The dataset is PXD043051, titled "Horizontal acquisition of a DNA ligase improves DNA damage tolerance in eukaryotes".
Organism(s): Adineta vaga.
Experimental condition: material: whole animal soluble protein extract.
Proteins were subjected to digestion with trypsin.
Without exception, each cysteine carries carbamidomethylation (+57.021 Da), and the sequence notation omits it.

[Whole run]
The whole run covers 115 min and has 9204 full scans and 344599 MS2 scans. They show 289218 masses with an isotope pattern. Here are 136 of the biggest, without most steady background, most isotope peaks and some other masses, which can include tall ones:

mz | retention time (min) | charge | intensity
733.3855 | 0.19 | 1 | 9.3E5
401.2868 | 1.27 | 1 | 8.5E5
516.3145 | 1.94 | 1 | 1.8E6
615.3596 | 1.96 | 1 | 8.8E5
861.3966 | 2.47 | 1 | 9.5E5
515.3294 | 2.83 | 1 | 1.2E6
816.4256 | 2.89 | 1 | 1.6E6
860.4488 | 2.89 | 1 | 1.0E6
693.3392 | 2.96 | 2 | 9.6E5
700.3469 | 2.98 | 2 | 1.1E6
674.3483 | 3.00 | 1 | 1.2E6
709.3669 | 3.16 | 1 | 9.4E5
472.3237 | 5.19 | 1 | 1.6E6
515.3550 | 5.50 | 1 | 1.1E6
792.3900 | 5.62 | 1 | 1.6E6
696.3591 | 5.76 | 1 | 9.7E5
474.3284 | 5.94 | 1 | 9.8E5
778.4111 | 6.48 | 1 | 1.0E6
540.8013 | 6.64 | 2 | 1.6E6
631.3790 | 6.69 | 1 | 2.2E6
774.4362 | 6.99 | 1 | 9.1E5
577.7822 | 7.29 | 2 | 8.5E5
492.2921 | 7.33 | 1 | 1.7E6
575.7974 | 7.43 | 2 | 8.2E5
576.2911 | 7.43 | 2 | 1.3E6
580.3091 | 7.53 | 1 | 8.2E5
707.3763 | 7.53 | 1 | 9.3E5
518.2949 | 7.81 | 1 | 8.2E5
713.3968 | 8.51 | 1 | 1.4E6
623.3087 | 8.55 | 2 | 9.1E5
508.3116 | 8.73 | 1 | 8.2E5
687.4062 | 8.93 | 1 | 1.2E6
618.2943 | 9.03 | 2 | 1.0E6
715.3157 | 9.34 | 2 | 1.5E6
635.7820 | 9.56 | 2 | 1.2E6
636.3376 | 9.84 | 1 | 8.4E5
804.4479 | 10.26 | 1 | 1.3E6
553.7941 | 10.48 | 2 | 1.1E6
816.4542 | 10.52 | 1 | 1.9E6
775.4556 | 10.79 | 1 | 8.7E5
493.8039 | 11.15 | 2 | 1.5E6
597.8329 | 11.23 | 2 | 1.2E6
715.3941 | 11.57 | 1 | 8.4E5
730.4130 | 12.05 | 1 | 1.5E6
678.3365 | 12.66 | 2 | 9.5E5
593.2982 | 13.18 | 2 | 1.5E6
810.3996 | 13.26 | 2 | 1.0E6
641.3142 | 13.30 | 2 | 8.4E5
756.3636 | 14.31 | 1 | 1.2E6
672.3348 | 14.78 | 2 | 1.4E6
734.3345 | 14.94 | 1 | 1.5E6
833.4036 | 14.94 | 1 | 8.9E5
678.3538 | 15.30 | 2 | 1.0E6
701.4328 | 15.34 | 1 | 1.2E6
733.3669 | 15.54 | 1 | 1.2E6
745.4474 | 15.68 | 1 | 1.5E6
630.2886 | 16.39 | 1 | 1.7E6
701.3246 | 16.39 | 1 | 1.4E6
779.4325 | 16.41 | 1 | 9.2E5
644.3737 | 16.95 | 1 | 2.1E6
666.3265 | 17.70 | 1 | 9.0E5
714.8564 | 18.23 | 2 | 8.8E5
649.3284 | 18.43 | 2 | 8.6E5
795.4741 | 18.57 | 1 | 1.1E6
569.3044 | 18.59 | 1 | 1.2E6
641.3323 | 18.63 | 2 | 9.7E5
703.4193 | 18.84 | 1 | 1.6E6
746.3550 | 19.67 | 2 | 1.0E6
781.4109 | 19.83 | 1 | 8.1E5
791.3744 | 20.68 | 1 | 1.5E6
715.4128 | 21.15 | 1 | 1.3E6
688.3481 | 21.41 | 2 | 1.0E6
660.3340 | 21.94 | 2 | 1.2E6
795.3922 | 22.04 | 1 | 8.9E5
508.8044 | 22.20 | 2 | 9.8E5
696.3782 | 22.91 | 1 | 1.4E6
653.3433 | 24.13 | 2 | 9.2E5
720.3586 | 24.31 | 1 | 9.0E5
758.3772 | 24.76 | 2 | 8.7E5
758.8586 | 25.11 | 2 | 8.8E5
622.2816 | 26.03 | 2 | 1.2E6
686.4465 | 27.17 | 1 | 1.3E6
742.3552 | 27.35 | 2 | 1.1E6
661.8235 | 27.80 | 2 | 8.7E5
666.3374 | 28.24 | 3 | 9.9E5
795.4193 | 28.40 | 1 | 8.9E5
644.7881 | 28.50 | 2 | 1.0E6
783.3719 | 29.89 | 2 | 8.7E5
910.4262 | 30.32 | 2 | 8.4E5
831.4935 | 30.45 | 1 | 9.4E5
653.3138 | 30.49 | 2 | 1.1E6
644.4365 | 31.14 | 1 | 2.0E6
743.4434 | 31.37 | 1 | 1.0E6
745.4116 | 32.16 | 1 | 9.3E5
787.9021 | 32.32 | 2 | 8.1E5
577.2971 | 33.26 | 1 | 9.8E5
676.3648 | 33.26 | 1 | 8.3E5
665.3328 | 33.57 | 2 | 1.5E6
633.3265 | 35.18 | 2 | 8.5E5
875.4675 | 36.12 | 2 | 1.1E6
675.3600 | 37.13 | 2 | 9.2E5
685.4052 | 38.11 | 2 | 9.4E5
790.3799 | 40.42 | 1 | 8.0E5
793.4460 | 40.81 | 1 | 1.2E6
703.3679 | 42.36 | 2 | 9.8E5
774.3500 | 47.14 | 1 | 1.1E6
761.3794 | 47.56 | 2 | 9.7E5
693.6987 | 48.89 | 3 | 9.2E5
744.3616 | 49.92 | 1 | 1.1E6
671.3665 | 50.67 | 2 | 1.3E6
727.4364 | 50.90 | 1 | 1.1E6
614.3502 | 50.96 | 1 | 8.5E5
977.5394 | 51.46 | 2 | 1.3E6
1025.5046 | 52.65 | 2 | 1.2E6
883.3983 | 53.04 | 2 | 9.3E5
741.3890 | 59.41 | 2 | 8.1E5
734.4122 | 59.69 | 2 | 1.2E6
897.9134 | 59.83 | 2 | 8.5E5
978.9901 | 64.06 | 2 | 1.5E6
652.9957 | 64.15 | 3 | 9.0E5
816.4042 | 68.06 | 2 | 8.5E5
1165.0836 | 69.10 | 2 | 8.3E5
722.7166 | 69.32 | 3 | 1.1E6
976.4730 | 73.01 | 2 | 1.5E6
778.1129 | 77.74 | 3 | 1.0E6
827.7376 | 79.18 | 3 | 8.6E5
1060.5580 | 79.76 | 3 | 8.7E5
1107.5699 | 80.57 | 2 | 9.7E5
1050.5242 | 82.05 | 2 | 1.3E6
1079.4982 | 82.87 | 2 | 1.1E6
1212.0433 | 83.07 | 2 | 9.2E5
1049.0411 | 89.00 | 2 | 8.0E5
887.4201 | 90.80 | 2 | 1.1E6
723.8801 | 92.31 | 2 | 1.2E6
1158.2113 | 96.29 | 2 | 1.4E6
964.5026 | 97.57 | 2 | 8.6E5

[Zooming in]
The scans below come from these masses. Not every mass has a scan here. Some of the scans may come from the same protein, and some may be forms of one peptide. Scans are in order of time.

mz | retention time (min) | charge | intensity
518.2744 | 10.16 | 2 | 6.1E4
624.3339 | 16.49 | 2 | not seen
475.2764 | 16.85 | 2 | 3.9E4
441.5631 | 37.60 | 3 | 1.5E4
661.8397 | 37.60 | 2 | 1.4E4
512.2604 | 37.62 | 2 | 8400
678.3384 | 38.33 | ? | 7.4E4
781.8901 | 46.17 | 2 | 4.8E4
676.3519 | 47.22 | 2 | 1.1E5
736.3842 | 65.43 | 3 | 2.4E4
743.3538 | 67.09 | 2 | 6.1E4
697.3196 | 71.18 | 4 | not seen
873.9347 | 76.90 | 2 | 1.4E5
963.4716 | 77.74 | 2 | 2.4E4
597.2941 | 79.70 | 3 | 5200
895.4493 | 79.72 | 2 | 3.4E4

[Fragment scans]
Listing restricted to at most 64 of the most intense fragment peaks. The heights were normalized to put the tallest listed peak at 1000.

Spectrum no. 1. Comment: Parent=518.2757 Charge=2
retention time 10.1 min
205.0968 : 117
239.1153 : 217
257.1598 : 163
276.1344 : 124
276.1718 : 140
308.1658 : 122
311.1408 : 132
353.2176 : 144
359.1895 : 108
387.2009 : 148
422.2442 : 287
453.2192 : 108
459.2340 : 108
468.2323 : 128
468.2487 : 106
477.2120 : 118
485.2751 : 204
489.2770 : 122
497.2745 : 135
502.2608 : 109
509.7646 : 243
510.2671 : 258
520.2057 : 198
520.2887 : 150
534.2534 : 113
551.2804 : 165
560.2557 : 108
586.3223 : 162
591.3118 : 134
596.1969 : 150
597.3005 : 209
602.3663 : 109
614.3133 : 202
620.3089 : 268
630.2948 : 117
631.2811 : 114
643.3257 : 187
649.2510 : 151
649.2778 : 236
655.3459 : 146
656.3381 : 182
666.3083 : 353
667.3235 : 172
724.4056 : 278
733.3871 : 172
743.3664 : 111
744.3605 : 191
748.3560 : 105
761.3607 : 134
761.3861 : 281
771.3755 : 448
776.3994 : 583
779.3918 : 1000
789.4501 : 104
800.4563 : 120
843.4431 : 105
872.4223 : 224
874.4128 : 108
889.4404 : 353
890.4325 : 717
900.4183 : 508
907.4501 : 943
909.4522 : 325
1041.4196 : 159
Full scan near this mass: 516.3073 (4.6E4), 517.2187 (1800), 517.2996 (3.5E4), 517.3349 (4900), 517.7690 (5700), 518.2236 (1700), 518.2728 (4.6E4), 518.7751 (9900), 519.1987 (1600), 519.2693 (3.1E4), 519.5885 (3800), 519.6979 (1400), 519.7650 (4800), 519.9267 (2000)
Proposed sequence: KQLDEFQK
Reliability: 99%
From: Eukaryotic translation initiation factor 3 subunit B (IZO911_LOCUS8281, A0A814B572, Adineta steineri)
Peak annotations: 257.1598 b2, 276.1344 FQ internal, 353.2176 b3-17, 468.2487 b4-17, 485.2751 b4, 509.7646 precursor-17(2+), 510.2671 precursor-17(2+) iso1, 520.2057 DEFQ internal, 534.2534 y4-17, 551.2804 y4, 586.3223 a5, 614.3133 b5, 649.2778 y5-17, 666.3083 y5, 733.3871 a6, 743.3664 b6-18, 744.3605 b6-17, 761.3861 b6, 779.3918 y6, 889.4404 b7, 890.4325 y7-17, 907.4501 y7

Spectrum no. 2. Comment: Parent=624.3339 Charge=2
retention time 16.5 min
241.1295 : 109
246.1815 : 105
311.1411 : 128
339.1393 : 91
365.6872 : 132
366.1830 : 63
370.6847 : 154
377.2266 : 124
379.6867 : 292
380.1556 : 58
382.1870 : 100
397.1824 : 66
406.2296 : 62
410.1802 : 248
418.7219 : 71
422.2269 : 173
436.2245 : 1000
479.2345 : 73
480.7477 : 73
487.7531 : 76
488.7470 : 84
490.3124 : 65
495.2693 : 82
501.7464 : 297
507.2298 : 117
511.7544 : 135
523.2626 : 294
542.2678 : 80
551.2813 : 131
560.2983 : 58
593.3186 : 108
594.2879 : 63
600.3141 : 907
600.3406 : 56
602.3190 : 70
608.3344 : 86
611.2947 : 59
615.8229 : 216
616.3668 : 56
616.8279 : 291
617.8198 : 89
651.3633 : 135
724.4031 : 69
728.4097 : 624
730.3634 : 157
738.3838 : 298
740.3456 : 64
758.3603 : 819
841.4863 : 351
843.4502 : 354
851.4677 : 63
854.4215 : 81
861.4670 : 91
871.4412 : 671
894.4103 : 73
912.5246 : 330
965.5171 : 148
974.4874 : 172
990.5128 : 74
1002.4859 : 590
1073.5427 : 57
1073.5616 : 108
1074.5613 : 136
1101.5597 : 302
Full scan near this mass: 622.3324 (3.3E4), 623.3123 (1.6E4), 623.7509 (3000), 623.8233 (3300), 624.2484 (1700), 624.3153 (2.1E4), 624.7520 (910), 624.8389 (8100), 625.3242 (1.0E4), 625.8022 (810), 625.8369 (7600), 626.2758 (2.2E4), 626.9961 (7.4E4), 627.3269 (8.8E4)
Proposed sequence: no peptide assigned

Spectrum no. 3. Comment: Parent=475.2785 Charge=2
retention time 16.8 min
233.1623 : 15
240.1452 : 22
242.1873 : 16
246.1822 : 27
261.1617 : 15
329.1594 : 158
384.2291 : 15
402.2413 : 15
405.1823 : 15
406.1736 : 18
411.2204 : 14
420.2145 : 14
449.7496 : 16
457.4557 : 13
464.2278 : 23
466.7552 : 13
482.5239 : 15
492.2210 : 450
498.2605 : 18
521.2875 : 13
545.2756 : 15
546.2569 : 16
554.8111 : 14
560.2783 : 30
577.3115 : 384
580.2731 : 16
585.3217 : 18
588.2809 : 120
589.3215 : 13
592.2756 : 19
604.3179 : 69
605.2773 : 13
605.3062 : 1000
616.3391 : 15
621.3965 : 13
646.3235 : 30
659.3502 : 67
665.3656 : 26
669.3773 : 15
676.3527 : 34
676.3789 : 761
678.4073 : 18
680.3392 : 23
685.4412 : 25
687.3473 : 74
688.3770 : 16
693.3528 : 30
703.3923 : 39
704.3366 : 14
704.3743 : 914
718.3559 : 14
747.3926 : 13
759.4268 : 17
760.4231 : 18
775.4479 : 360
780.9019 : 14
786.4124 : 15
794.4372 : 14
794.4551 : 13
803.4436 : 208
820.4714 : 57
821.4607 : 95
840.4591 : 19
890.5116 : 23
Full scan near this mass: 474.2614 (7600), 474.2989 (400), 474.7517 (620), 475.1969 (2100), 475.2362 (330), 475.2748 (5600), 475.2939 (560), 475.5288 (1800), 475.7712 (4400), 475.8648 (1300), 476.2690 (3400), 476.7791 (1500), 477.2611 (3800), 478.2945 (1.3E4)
Proposed sequence: RGDYLVVK
Reliability: 98%
From: Eukaryotic translation initiation factor 3 subunit B (IZO911_LOCUS8281, A0A814B572, Adineta steineri)
Peak annotations: 246.1822 y2, 329.1594 b3, 464.2278 a4, 492.2210 b4, 577.3115 a5, 588.2809 b5-17, 605.3062 b5, 621.3965 y5, 676.3789 a6, 687.3473 b6-17, 704.3743 b6, 775.4479 a7, 786.4124 b7-17, 803.4436 b7

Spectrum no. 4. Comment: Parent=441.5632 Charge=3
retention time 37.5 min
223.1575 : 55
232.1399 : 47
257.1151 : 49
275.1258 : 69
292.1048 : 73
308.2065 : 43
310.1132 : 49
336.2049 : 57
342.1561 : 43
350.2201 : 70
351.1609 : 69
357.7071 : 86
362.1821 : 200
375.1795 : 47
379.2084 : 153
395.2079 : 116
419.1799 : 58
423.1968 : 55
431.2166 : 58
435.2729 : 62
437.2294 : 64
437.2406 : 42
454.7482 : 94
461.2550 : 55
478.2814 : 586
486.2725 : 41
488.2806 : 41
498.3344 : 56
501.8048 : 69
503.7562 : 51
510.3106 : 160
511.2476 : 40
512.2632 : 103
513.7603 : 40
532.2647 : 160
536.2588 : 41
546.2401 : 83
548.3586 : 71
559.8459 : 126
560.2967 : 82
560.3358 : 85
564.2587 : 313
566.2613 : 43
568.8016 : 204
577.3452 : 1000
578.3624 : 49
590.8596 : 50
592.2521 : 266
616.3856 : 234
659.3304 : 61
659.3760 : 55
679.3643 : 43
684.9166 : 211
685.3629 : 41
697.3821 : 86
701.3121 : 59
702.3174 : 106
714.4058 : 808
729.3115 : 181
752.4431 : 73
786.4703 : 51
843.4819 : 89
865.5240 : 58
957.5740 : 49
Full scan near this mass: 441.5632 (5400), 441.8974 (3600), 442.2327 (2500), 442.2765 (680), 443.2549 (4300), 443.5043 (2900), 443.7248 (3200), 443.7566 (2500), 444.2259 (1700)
Proposed sequence: WLDGHHVVFGR
Reliability: 99%
From: Peptidyl-prolyl cis-trans isomerase (BJG266_LOCUS232, A0A814S608, Adineta steineri)
Peak annotations: 232.1399 y2, 275.1258 HH internal, 310.1132 DGH internal, 336.2049 HVV internal, 357.7071 y6(2+), 362.1821 y3-17, 379.2084 y3, 423.1968 LDGH internal, 431.2166 GHHV internal, 454.7482 y8(2+), 461.2550 y4-17, 478.2814 y4, 503.7562 y9-17(2+), 512.2632 y9(2+), 560.2967 y10-17(2+), 568.8016 y10(2+), 577.3452 y5, 697.3821 y6-17, 714.4058 y6

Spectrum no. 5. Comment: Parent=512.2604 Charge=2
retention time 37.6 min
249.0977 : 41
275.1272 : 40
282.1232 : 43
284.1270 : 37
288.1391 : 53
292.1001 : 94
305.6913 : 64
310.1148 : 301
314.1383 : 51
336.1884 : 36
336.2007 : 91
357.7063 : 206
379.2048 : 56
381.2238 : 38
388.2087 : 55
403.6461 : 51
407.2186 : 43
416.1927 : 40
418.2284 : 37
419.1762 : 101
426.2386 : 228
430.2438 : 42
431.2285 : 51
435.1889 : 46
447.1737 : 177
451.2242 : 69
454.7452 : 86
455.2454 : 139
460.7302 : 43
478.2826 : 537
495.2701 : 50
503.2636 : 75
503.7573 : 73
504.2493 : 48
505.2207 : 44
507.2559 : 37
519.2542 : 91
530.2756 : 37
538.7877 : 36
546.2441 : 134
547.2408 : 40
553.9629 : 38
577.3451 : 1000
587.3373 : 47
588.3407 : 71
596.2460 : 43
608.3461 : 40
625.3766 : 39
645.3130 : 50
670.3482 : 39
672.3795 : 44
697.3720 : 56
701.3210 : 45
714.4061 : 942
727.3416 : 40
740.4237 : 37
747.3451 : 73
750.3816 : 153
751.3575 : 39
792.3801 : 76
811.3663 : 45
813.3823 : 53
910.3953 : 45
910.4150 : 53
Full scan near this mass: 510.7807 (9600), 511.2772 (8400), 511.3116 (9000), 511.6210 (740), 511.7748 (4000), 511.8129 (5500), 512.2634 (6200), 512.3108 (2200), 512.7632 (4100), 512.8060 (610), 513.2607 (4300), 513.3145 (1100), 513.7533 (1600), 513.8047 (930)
Compared with scan 4, the neutral mass is about 299.16 Da lighter. The two peak together, so the shorter may have broken off the longer in the ion source. Recurring here: scan 4's y3, y4, y5, y6, y6(2+) and y8(2+).
Proposed sequence: DGHHVVFGR
Reliability: 99%
From: Peptidyl-prolyl cis-trans isomerase (BJG266_LOCUS232, A0A814S608, Adineta steineri)
Peak annotations: 275.1272 HH internal, 282.1232 a3, 292.1001 b3-18, 310.1148 b3, 336.2007 HVV internal, 357.7063 y6(2+), 379.2048 y3, 416.1927 b8-18(2+), 419.1762 a4, 426.2386 y7(2+), 447.1737 b4, 454.7452 y8(2+), 478.2826 y4, 503.2636 precursor-18(2+), 546.2441 b5, 577.3451 y5, 645.3130 b6, 697.3720 y6-17, 714.4061 y6, 792.3801 b7

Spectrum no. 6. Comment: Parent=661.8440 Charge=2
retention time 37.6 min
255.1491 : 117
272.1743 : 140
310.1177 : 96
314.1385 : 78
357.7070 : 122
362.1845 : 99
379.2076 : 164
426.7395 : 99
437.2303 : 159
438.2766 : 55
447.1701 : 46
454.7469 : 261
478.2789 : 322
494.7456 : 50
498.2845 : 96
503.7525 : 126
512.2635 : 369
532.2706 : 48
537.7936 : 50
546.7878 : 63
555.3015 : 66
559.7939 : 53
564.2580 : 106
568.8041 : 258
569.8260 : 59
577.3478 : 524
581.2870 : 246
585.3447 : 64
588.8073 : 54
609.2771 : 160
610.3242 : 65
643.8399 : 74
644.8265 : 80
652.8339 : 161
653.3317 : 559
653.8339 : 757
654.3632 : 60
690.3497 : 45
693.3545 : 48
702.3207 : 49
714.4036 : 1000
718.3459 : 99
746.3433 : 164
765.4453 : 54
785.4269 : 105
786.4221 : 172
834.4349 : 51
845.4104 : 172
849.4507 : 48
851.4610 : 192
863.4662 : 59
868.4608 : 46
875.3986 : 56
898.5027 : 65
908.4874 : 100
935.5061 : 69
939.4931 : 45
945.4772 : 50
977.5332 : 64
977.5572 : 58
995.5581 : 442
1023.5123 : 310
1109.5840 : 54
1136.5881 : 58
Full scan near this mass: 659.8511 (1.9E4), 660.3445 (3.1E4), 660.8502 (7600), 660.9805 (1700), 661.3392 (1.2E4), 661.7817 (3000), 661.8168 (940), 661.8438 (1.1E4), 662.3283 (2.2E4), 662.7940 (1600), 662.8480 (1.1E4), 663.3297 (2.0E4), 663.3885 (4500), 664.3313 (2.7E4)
Same neutral mass as scan 4, at another charge and at about the same time. Recurring here: that scan's y3, y4, y5, y6, y6(2+), y8(2+), y9(2+) and y10(2+).
Proposed sequence: WLDGHHVVFGR
Reliability: 99%
From: Peptidyl-prolyl cis-trans isomerase (BJG266_LOCUS232, A0A814S608, Adineta steineri)
Peak annotations: 272.1743 a2, 310.1177 DGH internal, 357.7070 y6(2+), 362.1845 y3-17, 379.2076 y3, 454.7469 y8(2+), 478.2789 y4, 503.7525 y9-17(2+), 512.2635 y9(2+), 559.7939 y10-18(2+), 568.8041 y10(2+), 577.3478 y5, 581.2870 a5, 609.2771 b5, 652.8339 precursor-18(2+), 653.3317 precursor-17(2+), 653.8339 precursor-17(2+) iso1, 714.4036 y6, 718.3459 a6, 746.3433 b6, 834.4349 y7-17, 845.4104 b7, 851.4610 y7, 908.4874 y8, 1023.5123 y9, 1136.5881 y10

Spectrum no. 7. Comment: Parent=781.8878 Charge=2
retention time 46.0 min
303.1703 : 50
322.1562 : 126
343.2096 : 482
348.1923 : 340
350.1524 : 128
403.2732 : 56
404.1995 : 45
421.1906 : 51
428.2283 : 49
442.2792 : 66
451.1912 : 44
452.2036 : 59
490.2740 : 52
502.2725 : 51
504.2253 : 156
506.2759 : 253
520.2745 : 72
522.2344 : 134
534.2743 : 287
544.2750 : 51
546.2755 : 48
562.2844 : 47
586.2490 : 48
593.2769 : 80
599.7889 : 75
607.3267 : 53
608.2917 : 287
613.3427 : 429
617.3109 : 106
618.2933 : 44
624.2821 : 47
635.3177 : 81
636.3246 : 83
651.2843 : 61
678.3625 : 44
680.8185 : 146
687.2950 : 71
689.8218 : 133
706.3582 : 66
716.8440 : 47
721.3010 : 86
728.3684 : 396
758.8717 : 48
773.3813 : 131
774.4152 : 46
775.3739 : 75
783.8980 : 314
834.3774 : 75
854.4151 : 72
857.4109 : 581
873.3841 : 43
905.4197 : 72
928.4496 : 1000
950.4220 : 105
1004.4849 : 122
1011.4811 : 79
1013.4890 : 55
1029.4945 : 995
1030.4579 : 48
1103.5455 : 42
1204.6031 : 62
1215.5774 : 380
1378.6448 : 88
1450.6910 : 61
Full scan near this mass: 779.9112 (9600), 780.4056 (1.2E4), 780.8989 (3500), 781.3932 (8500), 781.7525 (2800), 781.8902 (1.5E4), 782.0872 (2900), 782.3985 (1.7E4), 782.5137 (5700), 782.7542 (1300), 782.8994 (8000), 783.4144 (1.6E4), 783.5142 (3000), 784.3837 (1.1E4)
Proposed sequence: LAYWTAEDGNVPAR
Reliability: 99%
From: Eukaryotic translation initiation factor 3 subunit B (IZO911_LOCUS8281, A0A814B572, Adineta steineri)
Peak annotations: 322.1562 YW-28 internal, 343.2096 y3, 348.1923 b3, 350.1524 YW internal, 421.1906 AYW internal, 442.2792 y4, 506.2759 a4, 522.2344 AYWT internal, 534.2743 b4, 607.3267 a5, 608.2917 y11(2+), 613.3427 y6, 617.3109 b5-18, 635.3177 b5, 678.3625 a6, 680.8185 y12-18(2+), 689.8218 y12(2+), 706.3582 b6, 728.3684 y7, 857.4109 y8, 928.4496 y9, 950.4220 b8, 1011.4811 y10-18, 1029.4945 y10, 1215.5774 y11, 1378.6448 y12

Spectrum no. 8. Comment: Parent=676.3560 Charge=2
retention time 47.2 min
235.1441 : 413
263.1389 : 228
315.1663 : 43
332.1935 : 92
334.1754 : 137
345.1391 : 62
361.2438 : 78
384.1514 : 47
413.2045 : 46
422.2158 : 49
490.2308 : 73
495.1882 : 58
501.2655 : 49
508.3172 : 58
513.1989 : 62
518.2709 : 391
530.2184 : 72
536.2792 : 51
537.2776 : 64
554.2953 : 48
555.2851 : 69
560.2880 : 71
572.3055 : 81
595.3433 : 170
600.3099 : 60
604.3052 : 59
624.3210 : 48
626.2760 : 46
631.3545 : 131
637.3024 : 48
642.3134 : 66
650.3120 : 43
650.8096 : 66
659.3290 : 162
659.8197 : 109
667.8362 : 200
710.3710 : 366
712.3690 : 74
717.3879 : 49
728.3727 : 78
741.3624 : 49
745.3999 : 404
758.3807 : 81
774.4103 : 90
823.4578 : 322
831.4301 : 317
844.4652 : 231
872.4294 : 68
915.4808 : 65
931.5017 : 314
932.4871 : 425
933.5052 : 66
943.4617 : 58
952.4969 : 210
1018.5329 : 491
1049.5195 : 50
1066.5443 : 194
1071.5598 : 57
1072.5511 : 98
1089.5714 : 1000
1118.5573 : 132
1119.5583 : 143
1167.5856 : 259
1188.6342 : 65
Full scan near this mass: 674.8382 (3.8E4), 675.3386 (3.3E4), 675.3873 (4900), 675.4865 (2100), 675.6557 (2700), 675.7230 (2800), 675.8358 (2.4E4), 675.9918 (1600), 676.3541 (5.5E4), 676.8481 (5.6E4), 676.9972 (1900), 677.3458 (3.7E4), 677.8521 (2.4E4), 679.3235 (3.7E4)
Proposed sequence: YVASSVNLWNAK
Reliability: 99%
From: Eukaryotic translation initiation factor 3 subunit B (IZO911_LOCUS8281, A0A814B572, Adineta steineri)
Peak annotations: 235.1441 a2, 263.1389 b2, 315.1663 y3-17, 332.1935 y3, 334.1754 b3, 490.2308 b5-18, 518.2709 y4, 536.2792 y10-18(2+), 631.3545 y5, 667.8362 precursor-17(2+), 728.3727 y6-17, 745.3999 y6, 844.4652 y7, 931.5017 y8, 1018.5329 y9, 1071.5598 y10-18, 1072.5511 y10-17, 1089.5714 y10, 1188.6342 y11
Probable second peptide in the scan: GQTNELDSFTIK, charge 2, m/z 676.84; its peaks: 361.2438 y3, 530.2184 b5, 595.3433 y5, 710.3710 y6, 823.4578 y7, 952.4969 y8, 1066.5443 y9, 1167.5856 y10

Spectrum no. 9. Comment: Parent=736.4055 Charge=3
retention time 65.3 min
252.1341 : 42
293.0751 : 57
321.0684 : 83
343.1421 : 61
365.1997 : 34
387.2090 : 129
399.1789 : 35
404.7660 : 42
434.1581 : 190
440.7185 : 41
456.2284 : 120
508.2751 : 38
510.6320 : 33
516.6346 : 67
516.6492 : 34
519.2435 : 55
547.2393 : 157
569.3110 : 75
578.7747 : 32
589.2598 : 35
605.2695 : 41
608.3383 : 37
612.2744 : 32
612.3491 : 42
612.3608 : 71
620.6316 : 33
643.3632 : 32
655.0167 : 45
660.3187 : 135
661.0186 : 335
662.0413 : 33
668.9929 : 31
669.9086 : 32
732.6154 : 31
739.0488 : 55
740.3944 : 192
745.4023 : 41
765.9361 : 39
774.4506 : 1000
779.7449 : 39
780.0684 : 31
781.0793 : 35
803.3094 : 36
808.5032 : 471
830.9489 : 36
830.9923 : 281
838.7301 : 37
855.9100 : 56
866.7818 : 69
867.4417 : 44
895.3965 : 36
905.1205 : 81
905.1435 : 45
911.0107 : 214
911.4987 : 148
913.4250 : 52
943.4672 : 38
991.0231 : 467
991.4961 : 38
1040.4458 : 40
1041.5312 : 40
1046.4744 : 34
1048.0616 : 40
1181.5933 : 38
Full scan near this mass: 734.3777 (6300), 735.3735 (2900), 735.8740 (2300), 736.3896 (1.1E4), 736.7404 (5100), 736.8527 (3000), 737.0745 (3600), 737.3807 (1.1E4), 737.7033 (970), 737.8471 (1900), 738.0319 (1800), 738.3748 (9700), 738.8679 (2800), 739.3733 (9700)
Proposed sequence: unidentified

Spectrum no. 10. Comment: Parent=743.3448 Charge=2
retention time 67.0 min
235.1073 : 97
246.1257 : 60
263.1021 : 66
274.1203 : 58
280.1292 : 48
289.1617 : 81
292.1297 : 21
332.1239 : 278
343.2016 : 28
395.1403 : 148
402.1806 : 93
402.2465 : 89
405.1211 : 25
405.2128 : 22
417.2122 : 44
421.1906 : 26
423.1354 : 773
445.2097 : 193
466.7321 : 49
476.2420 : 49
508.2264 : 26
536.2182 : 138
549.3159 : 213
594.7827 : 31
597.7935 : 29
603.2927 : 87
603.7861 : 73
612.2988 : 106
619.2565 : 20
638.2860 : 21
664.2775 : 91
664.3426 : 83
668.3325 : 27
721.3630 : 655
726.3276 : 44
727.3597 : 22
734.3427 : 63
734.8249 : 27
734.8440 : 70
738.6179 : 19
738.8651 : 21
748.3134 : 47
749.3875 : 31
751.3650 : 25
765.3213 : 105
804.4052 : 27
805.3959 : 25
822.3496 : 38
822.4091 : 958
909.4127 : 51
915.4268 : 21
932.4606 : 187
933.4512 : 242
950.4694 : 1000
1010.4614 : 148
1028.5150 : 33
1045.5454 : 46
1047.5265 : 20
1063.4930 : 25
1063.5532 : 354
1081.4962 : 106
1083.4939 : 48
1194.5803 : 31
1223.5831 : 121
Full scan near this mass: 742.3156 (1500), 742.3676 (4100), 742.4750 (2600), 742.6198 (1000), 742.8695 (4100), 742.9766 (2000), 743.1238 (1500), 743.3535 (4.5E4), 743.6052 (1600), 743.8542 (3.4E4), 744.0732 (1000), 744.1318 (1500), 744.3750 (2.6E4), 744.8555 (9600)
Proposed sequence: DFCIQTGDFLNR
Reliability: 99%
From: Peptidyl-prolyl cis-trans isomerase (BJG266_LOCUS232, A0A814S608, Adineta steineri)
Peak annotations: 235.1073 a2, 246.1257 CI-28 internal, 263.1021 b2, 274.1203 CI internal, 289.1617 y2, 395.1403 a3, 402.1806 CIQ internal, 402.2465 y3, 405.1211 b3-18, 421.1906 FCI internal, 423.1354 b3, 466.7321 y8-18(2+), 508.2264 a4, 536.2182 b4, 549.3159 y4, 603.2927 y10-18(2+), 603.7861 y10-17(2+), 612.2988 y10(2+), 664.2775 b5, 664.3426 y5, 721.3630 y6, 734.3427 precursor-18(2+), 734.8249 precursor-17(2+), 734.8440 precursor-18(2+) iso1, 765.3213 b6, 804.4052 y7-18, 822.3496 b7, 822.4091 y7, 932.4606 y8-18, 933.4512 y8-17, 950.4694 y8, 1045.5454 y9-18, 1063.5532 y9, 1223.5831 y10

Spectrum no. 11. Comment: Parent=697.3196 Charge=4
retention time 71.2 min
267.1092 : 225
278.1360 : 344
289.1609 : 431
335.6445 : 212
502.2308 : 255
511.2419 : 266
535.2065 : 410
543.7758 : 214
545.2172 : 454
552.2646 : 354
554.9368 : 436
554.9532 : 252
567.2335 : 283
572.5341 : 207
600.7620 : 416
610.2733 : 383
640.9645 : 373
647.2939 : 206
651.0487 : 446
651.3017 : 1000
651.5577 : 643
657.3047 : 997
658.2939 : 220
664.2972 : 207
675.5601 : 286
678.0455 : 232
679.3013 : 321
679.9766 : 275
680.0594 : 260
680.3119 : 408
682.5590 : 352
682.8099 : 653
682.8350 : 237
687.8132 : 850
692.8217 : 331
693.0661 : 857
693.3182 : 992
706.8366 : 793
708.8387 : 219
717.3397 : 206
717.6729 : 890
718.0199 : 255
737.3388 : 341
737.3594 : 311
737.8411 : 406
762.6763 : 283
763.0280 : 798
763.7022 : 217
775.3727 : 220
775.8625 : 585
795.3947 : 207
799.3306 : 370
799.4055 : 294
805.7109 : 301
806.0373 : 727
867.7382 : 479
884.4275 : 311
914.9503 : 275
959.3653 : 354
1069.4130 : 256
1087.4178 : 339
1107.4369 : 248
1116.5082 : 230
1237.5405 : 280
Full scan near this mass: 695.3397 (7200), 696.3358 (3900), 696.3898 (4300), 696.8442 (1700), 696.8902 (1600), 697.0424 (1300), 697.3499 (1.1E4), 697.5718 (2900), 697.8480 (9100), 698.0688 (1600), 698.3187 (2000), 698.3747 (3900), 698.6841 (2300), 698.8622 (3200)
Proposed sequence: ANWEHLDEELHVLIQCEDHENR
Reliability: 99%
From: Uncharacterized protein (JYZ213_LOCUS35474, A0A815HZB5, Adineta steineri)
Peak annotations: 267.1092 EH internal, 278.1360 y4(2+), 289.1609 y2, 335.6445 y5(2+), 535.2065 y8-18(2+), 554.9368 y13(3+), 567.2335 NWEH internal, 600.7620 y9(2+), 610.2733 b10-18(2+), 640.9645 y15(3+), 651.0487 y20(4+), 651.3017 y20(4+) iso1, 651.5577 y20(4+) iso2, 657.3047 y10(2+), 679.3013 y16(3+), 687.8132 b11(2+), 692.8217 precursor-18(4+), 693.0661 precursor-17(4+), 693.3182 precursor-17(4+) iso1, 706.8366 y11(2+), 737.3388 b12(2+), 737.8411 b12(2+) iso1, 762.6763 y18(3+), 775.3727 y12(2+), 799.3306 y6, 805.7109 y19(3+), 867.7382 y20(3+), 959.3653 y7, 1069.4130 y8-18, 1087.4178 y8, 1107.4369 b9-17, 1116.5082 b18(2+), 1237.5405 b10

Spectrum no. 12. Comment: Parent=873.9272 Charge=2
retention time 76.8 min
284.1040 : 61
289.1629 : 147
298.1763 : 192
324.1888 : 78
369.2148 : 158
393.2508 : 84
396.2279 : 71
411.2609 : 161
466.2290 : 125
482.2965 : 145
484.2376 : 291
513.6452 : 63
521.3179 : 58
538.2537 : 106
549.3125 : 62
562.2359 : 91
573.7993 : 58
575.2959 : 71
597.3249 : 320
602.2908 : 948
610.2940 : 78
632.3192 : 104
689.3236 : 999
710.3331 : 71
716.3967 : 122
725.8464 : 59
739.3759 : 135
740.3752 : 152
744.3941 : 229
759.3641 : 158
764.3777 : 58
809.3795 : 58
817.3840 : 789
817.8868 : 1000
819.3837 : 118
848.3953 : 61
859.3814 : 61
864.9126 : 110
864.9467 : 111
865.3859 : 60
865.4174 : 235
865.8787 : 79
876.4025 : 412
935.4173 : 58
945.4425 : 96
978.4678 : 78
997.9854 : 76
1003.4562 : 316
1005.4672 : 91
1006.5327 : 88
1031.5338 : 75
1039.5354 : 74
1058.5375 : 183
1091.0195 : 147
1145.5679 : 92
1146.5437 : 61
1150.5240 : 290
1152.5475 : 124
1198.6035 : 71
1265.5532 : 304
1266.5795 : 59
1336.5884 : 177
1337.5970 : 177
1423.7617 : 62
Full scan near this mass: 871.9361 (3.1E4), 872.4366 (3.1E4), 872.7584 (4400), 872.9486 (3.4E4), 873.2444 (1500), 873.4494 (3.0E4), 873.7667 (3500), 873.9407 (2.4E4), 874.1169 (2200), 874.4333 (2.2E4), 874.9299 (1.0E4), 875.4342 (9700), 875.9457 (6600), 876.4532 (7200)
Proposed sequence: IPSLADFQWSPTDNR
Reliability: 99%
From: Eukaryotic translation initiation factor 3 subunit B (IZO911_LOCUS8281, A0A814B572, Adineta steineri)
Peak annotations: 289.1629 y2, 298.1763 b3, 369.2148 PSLA internal, 393.2508 b4-18, 411.2609 b4, 482.2965 b5, 484.2376 PSLAD internal, 597.3249 b6, 602.2908 y5, 689.3236 y6, 716.3967 a7, 744.3941 b7, 817.3840 y14(2+), 817.8868 y14(2+) iso1, 864.9126 precursor-18(2+), 865.4174 precursor-17(2+), 1003.4562 y8, 1058.5375 b9, 1145.5679 b10, 1150.5240 y9, 1265.5532 y10, 1336.5884 y11, 1337.5970 y11 iso1

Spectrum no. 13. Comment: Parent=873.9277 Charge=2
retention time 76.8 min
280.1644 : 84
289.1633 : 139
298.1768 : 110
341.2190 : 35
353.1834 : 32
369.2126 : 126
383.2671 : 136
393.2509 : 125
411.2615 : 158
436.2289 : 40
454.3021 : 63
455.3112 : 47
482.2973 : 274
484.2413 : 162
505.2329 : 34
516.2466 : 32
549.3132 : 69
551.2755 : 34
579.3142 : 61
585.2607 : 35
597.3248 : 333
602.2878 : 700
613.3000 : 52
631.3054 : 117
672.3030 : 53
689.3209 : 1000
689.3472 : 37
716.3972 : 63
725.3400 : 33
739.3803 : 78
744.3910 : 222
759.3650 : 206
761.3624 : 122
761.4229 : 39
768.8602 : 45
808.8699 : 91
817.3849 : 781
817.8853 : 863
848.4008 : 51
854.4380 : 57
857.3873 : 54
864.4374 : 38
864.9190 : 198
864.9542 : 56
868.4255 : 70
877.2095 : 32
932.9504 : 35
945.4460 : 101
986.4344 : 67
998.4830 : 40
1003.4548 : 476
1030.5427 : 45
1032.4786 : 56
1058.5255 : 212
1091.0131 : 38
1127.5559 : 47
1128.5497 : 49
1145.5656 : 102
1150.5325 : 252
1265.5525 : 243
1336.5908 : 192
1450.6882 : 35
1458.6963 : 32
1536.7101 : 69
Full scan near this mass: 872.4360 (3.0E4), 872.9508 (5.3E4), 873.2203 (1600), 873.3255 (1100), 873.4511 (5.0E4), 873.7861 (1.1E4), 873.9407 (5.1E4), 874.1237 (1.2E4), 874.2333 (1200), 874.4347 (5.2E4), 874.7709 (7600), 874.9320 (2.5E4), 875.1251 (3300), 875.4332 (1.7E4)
The same precursor as scan 12 and at about the same time. The peaks in common include scan 12's y2, y5, y6, y8, y9, y10, y11 and y14(2+).
Proposed sequence: IPSLADFQWSPTDNR
Reliability: 99%
From: Eukaryotic translation initiation factor 3 subunit B (IZO911_LOCUS8281, A0A814B572, Adineta steineri)
Peak annotations: 280.1644 b3-18, 289.1633 y2, 298.1768 b3, 369.2126 PSLA internal, 383.2671 a4, 393.2509 b4-18, 411.2615 b4, 454.3021 a5, 482.2973 b5, 484.2413 PSLAD internal, 505.2329 y4, 579.3142 b6-18, 585.2607 y5-17, 597.3248 b6, 602.2878 y5, 631.3054 PSLADF internal, 672.3030 y6-17, 689.3209 y6, 716.3972 a7, 725.3400 y12(2+), 744.3910 b7, 768.8602 y13(2+), 808.8699 y14-17(2+), 817.3849 y14(2+), 817.8853 y14(2+) iso1, 854.4380 b8-18, 857.3873 y7-18, 864.9190 precursor-18(2+), 986.4344 y8-17, 1003.4548 y8, 1030.5427 a9, 1058.5255 b9, 1127.5559 b10-18, 1128.5497 b10-17, 1145.5656 b10, 1150.5325 y9, 1265.5525 y10, 1336.5908 y11, 1458.6963 b13, 1536.7101 y13

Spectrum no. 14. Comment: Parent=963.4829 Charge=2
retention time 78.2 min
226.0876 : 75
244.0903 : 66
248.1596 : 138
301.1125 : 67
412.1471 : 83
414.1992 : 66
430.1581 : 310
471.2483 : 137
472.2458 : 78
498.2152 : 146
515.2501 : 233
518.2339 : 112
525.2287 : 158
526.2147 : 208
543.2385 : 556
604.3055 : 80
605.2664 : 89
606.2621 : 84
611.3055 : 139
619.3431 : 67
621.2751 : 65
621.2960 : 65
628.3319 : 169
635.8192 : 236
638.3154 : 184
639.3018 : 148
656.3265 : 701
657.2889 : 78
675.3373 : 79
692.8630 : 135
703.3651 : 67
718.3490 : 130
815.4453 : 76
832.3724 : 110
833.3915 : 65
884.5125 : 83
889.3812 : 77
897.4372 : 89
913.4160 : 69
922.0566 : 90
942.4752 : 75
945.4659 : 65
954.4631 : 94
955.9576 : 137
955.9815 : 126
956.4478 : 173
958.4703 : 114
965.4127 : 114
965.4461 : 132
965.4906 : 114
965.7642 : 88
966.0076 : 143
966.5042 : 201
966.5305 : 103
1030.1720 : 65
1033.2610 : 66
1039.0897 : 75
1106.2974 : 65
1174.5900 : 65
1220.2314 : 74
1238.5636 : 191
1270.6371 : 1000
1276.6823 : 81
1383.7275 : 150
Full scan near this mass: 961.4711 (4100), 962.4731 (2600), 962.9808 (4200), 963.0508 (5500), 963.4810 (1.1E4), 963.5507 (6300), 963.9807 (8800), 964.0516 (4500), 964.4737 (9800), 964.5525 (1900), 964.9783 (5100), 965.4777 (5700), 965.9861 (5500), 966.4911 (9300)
Proposed sequence: GQDEILPIDLNLSNDNR
Reliability: 98%
From: Uncharacterized protein (EDS130_LOCUS19755, A0A814NSF0, Adineta ricciae)
Peak annotations: 301.1125 b3, 412.1471 b4-18, 430.1581 b4, 471.2483 DEIL internal, 515.2501 a5, 518.2339 y4, 525.2287 b5-18, 526.2147 b5-17, 543.2385 b5, 605.2664 y5, 628.3319 a6, 635.8192 y11(2+), 638.3154 b6-18, 639.3018 b6-17, 656.3265 b6, 718.3490 y6, 945.4659 y8, 954.4631 precursor-18(2+), 1270.6371 y11, 1383.7275 y12

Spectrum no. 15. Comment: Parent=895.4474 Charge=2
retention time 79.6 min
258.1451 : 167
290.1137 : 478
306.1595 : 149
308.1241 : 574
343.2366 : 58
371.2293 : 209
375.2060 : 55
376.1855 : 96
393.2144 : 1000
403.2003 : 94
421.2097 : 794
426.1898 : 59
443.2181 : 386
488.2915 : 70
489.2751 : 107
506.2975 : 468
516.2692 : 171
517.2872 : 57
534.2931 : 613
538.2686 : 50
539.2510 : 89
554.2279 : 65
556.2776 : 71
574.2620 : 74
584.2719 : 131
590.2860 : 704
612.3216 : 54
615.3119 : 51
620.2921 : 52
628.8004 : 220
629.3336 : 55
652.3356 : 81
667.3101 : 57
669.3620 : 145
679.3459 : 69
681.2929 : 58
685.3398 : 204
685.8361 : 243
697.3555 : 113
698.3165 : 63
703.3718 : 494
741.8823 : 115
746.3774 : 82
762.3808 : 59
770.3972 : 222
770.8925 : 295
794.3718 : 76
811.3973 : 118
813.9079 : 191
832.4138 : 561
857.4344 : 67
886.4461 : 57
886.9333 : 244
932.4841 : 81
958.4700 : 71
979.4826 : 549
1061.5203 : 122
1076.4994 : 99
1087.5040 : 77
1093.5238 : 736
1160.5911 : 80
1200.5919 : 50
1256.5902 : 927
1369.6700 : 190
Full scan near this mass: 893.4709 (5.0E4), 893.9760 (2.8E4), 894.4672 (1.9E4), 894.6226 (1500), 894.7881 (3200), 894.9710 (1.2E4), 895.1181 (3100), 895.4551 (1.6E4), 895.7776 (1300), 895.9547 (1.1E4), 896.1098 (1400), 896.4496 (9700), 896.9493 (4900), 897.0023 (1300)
Proposed sequence: YSGLIYNFEIFHMR
Reliability: 99%
From: Eukaryotic translation initiation factor 3 subunit B (IZO911_LOCUS8281, A0A814B572, Adineta steineri)
Peak annotations: 258.1451 SGL internal, 290.1137 b3-18, 306.1595 y2, 308.1241 b3, 371.2293 SGLI internal, 393.2144 a4, 403.2003 b4-18, 421.2097 b4, 426.1898 y3-17, 443.2181 y3, 506.2975 a5, 534.2931 b5, 538.2686 IYNF internal, 554.2279 YNFE internal, 590.2860 y4, 628.8004 y9(2+), 669.3620 a6, 679.3459 b6-18, 685.3398 y10(2+), 685.8361 y10(2+) iso1, 697.3555 b6, 703.3718 y5, 741.8823 y11(2+), 770.3972 y12(2+), 770.8925 y12(2+) iso1, 794.3718 b7-17, 811.3973 b7, 813.9079 y13(2+), 832.4138 y6, 886.9333 precursor-17(2+), 958.4700 b8, 979.4826 y7, 1076.4994 y8-17, 1087.5040 b9, 1093.5238 y8, 1200.5919 b10, 1256.5902 y9, 1369.6700 y10

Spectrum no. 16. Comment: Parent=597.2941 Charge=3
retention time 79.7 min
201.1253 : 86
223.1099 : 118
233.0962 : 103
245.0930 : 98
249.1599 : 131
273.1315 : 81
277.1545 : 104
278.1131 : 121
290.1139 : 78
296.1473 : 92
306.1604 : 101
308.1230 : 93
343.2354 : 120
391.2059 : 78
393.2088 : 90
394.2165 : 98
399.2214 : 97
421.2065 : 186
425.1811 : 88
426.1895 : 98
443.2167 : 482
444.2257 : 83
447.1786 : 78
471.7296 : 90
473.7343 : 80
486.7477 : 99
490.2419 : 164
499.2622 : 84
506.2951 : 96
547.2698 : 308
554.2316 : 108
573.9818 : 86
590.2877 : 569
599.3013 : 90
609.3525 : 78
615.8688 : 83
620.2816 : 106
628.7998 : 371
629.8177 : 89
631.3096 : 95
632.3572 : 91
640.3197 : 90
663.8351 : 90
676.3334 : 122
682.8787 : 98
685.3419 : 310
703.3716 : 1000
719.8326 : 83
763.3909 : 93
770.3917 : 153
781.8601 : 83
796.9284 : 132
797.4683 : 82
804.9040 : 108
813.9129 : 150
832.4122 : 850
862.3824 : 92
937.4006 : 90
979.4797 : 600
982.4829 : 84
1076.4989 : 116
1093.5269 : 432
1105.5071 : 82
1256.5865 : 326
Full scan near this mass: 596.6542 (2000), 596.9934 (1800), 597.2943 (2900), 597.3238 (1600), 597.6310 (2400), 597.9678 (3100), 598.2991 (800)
The same neutral mass as scan 15, in a different charge state and at about the same time. Shared peaks include scan 15's y6, y7, y8, y9, y9(2+), y10(2+), y12(2+) and y13(2+).
Proposed sequence: YSGLIYNFEIFHMR
Reliability: 99%
From: Eukaryotic translation initiation factor 3 subunit B (IZO911_LOCUS8281, A0A814B572, Adineta steineri)
Peak annotations: 223.1099 a2, 233.0962 b2-18, 249.1599 IY-28 internal, 277.1545 IY internal, 278.1131 YN internal, 290.1139 b3-18, 306.1604 y2, 308.1230 b3, 421.2065 b4, 425.1811 YNF internal, 426.1895 y3-17, 443.2167 y3, 490.2419 y7(2+), 547.2698 y8(2+), 590.2877 y4, 620.2816 y9-17(2+), 628.7998 y9(2+), 676.3334 y10-18(2+), 685.3419 y10(2+), 703.3716 y5, 770.3917 y12(2+), 804.9040 y13-18(2+), 813.9129 y13(2+), 832.4122 y6, 979.4797 y7, 1076.4989 y8-17, 1093.5269 y8, 1256.5865 y9

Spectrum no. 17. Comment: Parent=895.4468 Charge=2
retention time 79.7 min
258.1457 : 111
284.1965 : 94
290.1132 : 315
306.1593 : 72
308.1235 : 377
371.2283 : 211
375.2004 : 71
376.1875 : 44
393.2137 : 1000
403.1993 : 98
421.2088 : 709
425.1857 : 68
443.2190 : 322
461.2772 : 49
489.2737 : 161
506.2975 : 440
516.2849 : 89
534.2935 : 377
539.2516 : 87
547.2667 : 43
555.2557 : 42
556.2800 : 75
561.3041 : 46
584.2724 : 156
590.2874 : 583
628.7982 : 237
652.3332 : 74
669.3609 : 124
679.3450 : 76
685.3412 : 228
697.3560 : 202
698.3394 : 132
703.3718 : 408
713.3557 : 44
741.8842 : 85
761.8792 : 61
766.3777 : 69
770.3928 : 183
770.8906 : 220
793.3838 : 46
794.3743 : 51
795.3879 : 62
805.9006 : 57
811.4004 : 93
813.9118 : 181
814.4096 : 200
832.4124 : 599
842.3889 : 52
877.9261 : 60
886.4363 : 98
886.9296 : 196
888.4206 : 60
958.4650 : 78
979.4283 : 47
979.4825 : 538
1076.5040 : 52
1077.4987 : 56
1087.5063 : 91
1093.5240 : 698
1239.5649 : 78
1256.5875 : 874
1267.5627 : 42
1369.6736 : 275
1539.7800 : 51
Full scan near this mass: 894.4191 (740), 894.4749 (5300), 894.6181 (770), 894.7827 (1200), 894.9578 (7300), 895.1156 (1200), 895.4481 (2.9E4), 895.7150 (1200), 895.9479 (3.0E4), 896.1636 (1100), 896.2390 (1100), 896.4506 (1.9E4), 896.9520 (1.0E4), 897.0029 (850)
Same precursor as scan 15 and at about the same time. Shared peaks include scan 15's y8, y9, y9(2+), y10, y10(2+), y11(2+), y12(2+) and y13(2+).
Proposed sequence: YSGLIYNFEIFHMR
Reliability: 99%
From: Eukaryotic translation initiation factor 3 subunit B (IZO911_LOCUS8281, A0A814B572, Adineta steineri)
Peak annotations: 258.1457 SGL internal, 284.1965 GLI internal, 290.1132 b3-18, 306.1593 y2, 308.1235 b3, 371.2283 SGLI internal, 393.2137 a4, 403.1993 b4-18, 421.2088 b4, 425.1857 YNF internal, 443.2190 y3, 506.2975 a5, 516.2849 b5-18, 534.2935 b5, 547.2667 y8(2+), 590.2874 y4, 628.7982 y9(2+), 669.3609 a6, 679.3450 b6-18, 685.3412 y10(2+), 697.3560 b6, 703.3718 y5, 741.8842 y11(2+), 761.8792 y12-17(2+), 770.3928 y12(2+), 770.8906 y12(2+) iso1, 793.3838 b7-18, 794.3743 b7-17, 811.4004 b7, 813.9118 y13(2+), 814.4096 y6-18, 832.4124 y6, 886.4363 precursor-18(2+), 886.9296 precursor-17(2+), 958.4650 b8, 979.4825 y7, 1076.5040 y8-17, 1077.4987 y8-17 iso1, 1087.5063 b9, 1093.5240 y8, 1239.5649 y9-17, 1256.5875 y9, 1369.6736 y10, 1539.7800 y12

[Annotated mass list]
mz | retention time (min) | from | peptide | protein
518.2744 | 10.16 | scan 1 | KQLDEFQK | Eukaryotic translation initiation factor 3 subunit B (A0A814B572)
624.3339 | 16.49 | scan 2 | not assigned | -
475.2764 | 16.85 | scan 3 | RGDYLVVK | Eukaryotic translation initiation factor 3 subunit B (A0A814B572)
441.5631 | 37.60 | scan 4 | WLDGHHVVFGR | Peptidyl-prolyl cis-trans isomerase (A0A814S608)
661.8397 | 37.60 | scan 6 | WLDGHHVVFGR | Peptidyl-prolyl cis-trans isomerase (A0A814S608)
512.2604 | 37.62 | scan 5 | DGHHVVFGR | Peptidyl-prolyl cis-trans isomerase (A0A814S608)
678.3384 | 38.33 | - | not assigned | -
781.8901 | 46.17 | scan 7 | LAYWTAEDGNVPAR | Eukaryotic translation initiation factor 3 subunit B (A0A814B572)
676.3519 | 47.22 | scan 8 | YVASSVNLWNAK | Eukaryotic translation initiation factor 3 subunit B (A0A814B572)
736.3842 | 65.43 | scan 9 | not assigned | -
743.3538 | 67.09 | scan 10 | DFCIQTGDFLNR | Peptidyl-prolyl cis-trans isomerase (A0A814S608)
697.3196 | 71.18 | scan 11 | ANWEHLDEELHVLIQCEDHENR | Uncharacterized protein (A0A815HZB5)
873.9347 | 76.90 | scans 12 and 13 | IPSLADFQWSPTDNR | Eukaryotic translation initiation factor 3 subunit B (A0A814B572)
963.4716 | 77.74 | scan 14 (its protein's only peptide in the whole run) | GQDEILPIDLNLSNDNR | Uncharacterized protein (A0A814NSF0) (rests on one peptide)
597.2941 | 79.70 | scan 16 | YSGLIYNFEIFHMR | Eukaryotic translation initiation factor 3 subunit B (A0A814B572)
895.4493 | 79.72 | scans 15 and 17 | YSGLIYNFEIFHMR | Eukaryotic translation initiation factor 3 subunit B (A0A814B572)

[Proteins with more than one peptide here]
- Scans 1, 3, 7, 8, 12, 13, 15, 16 and 17: 6 peptides of Eukaryotic translation initiation factor 3 subunit B (IZO911_LOCUS8281, A0A814B572, Adineta steineri). These scans cover residues 359-387, 419-426, 442-455, 575-586 and 662-669 of its 723 residues.
- Scans 4, 5, 6 and 10: 3 peptides of Peptidyl-prolyl cis-trans isomerase (BJG266_LOCUS232, A0A814S608, Adineta steineri). These scans cover residues 103-114 and 181-191 of its 248 residues.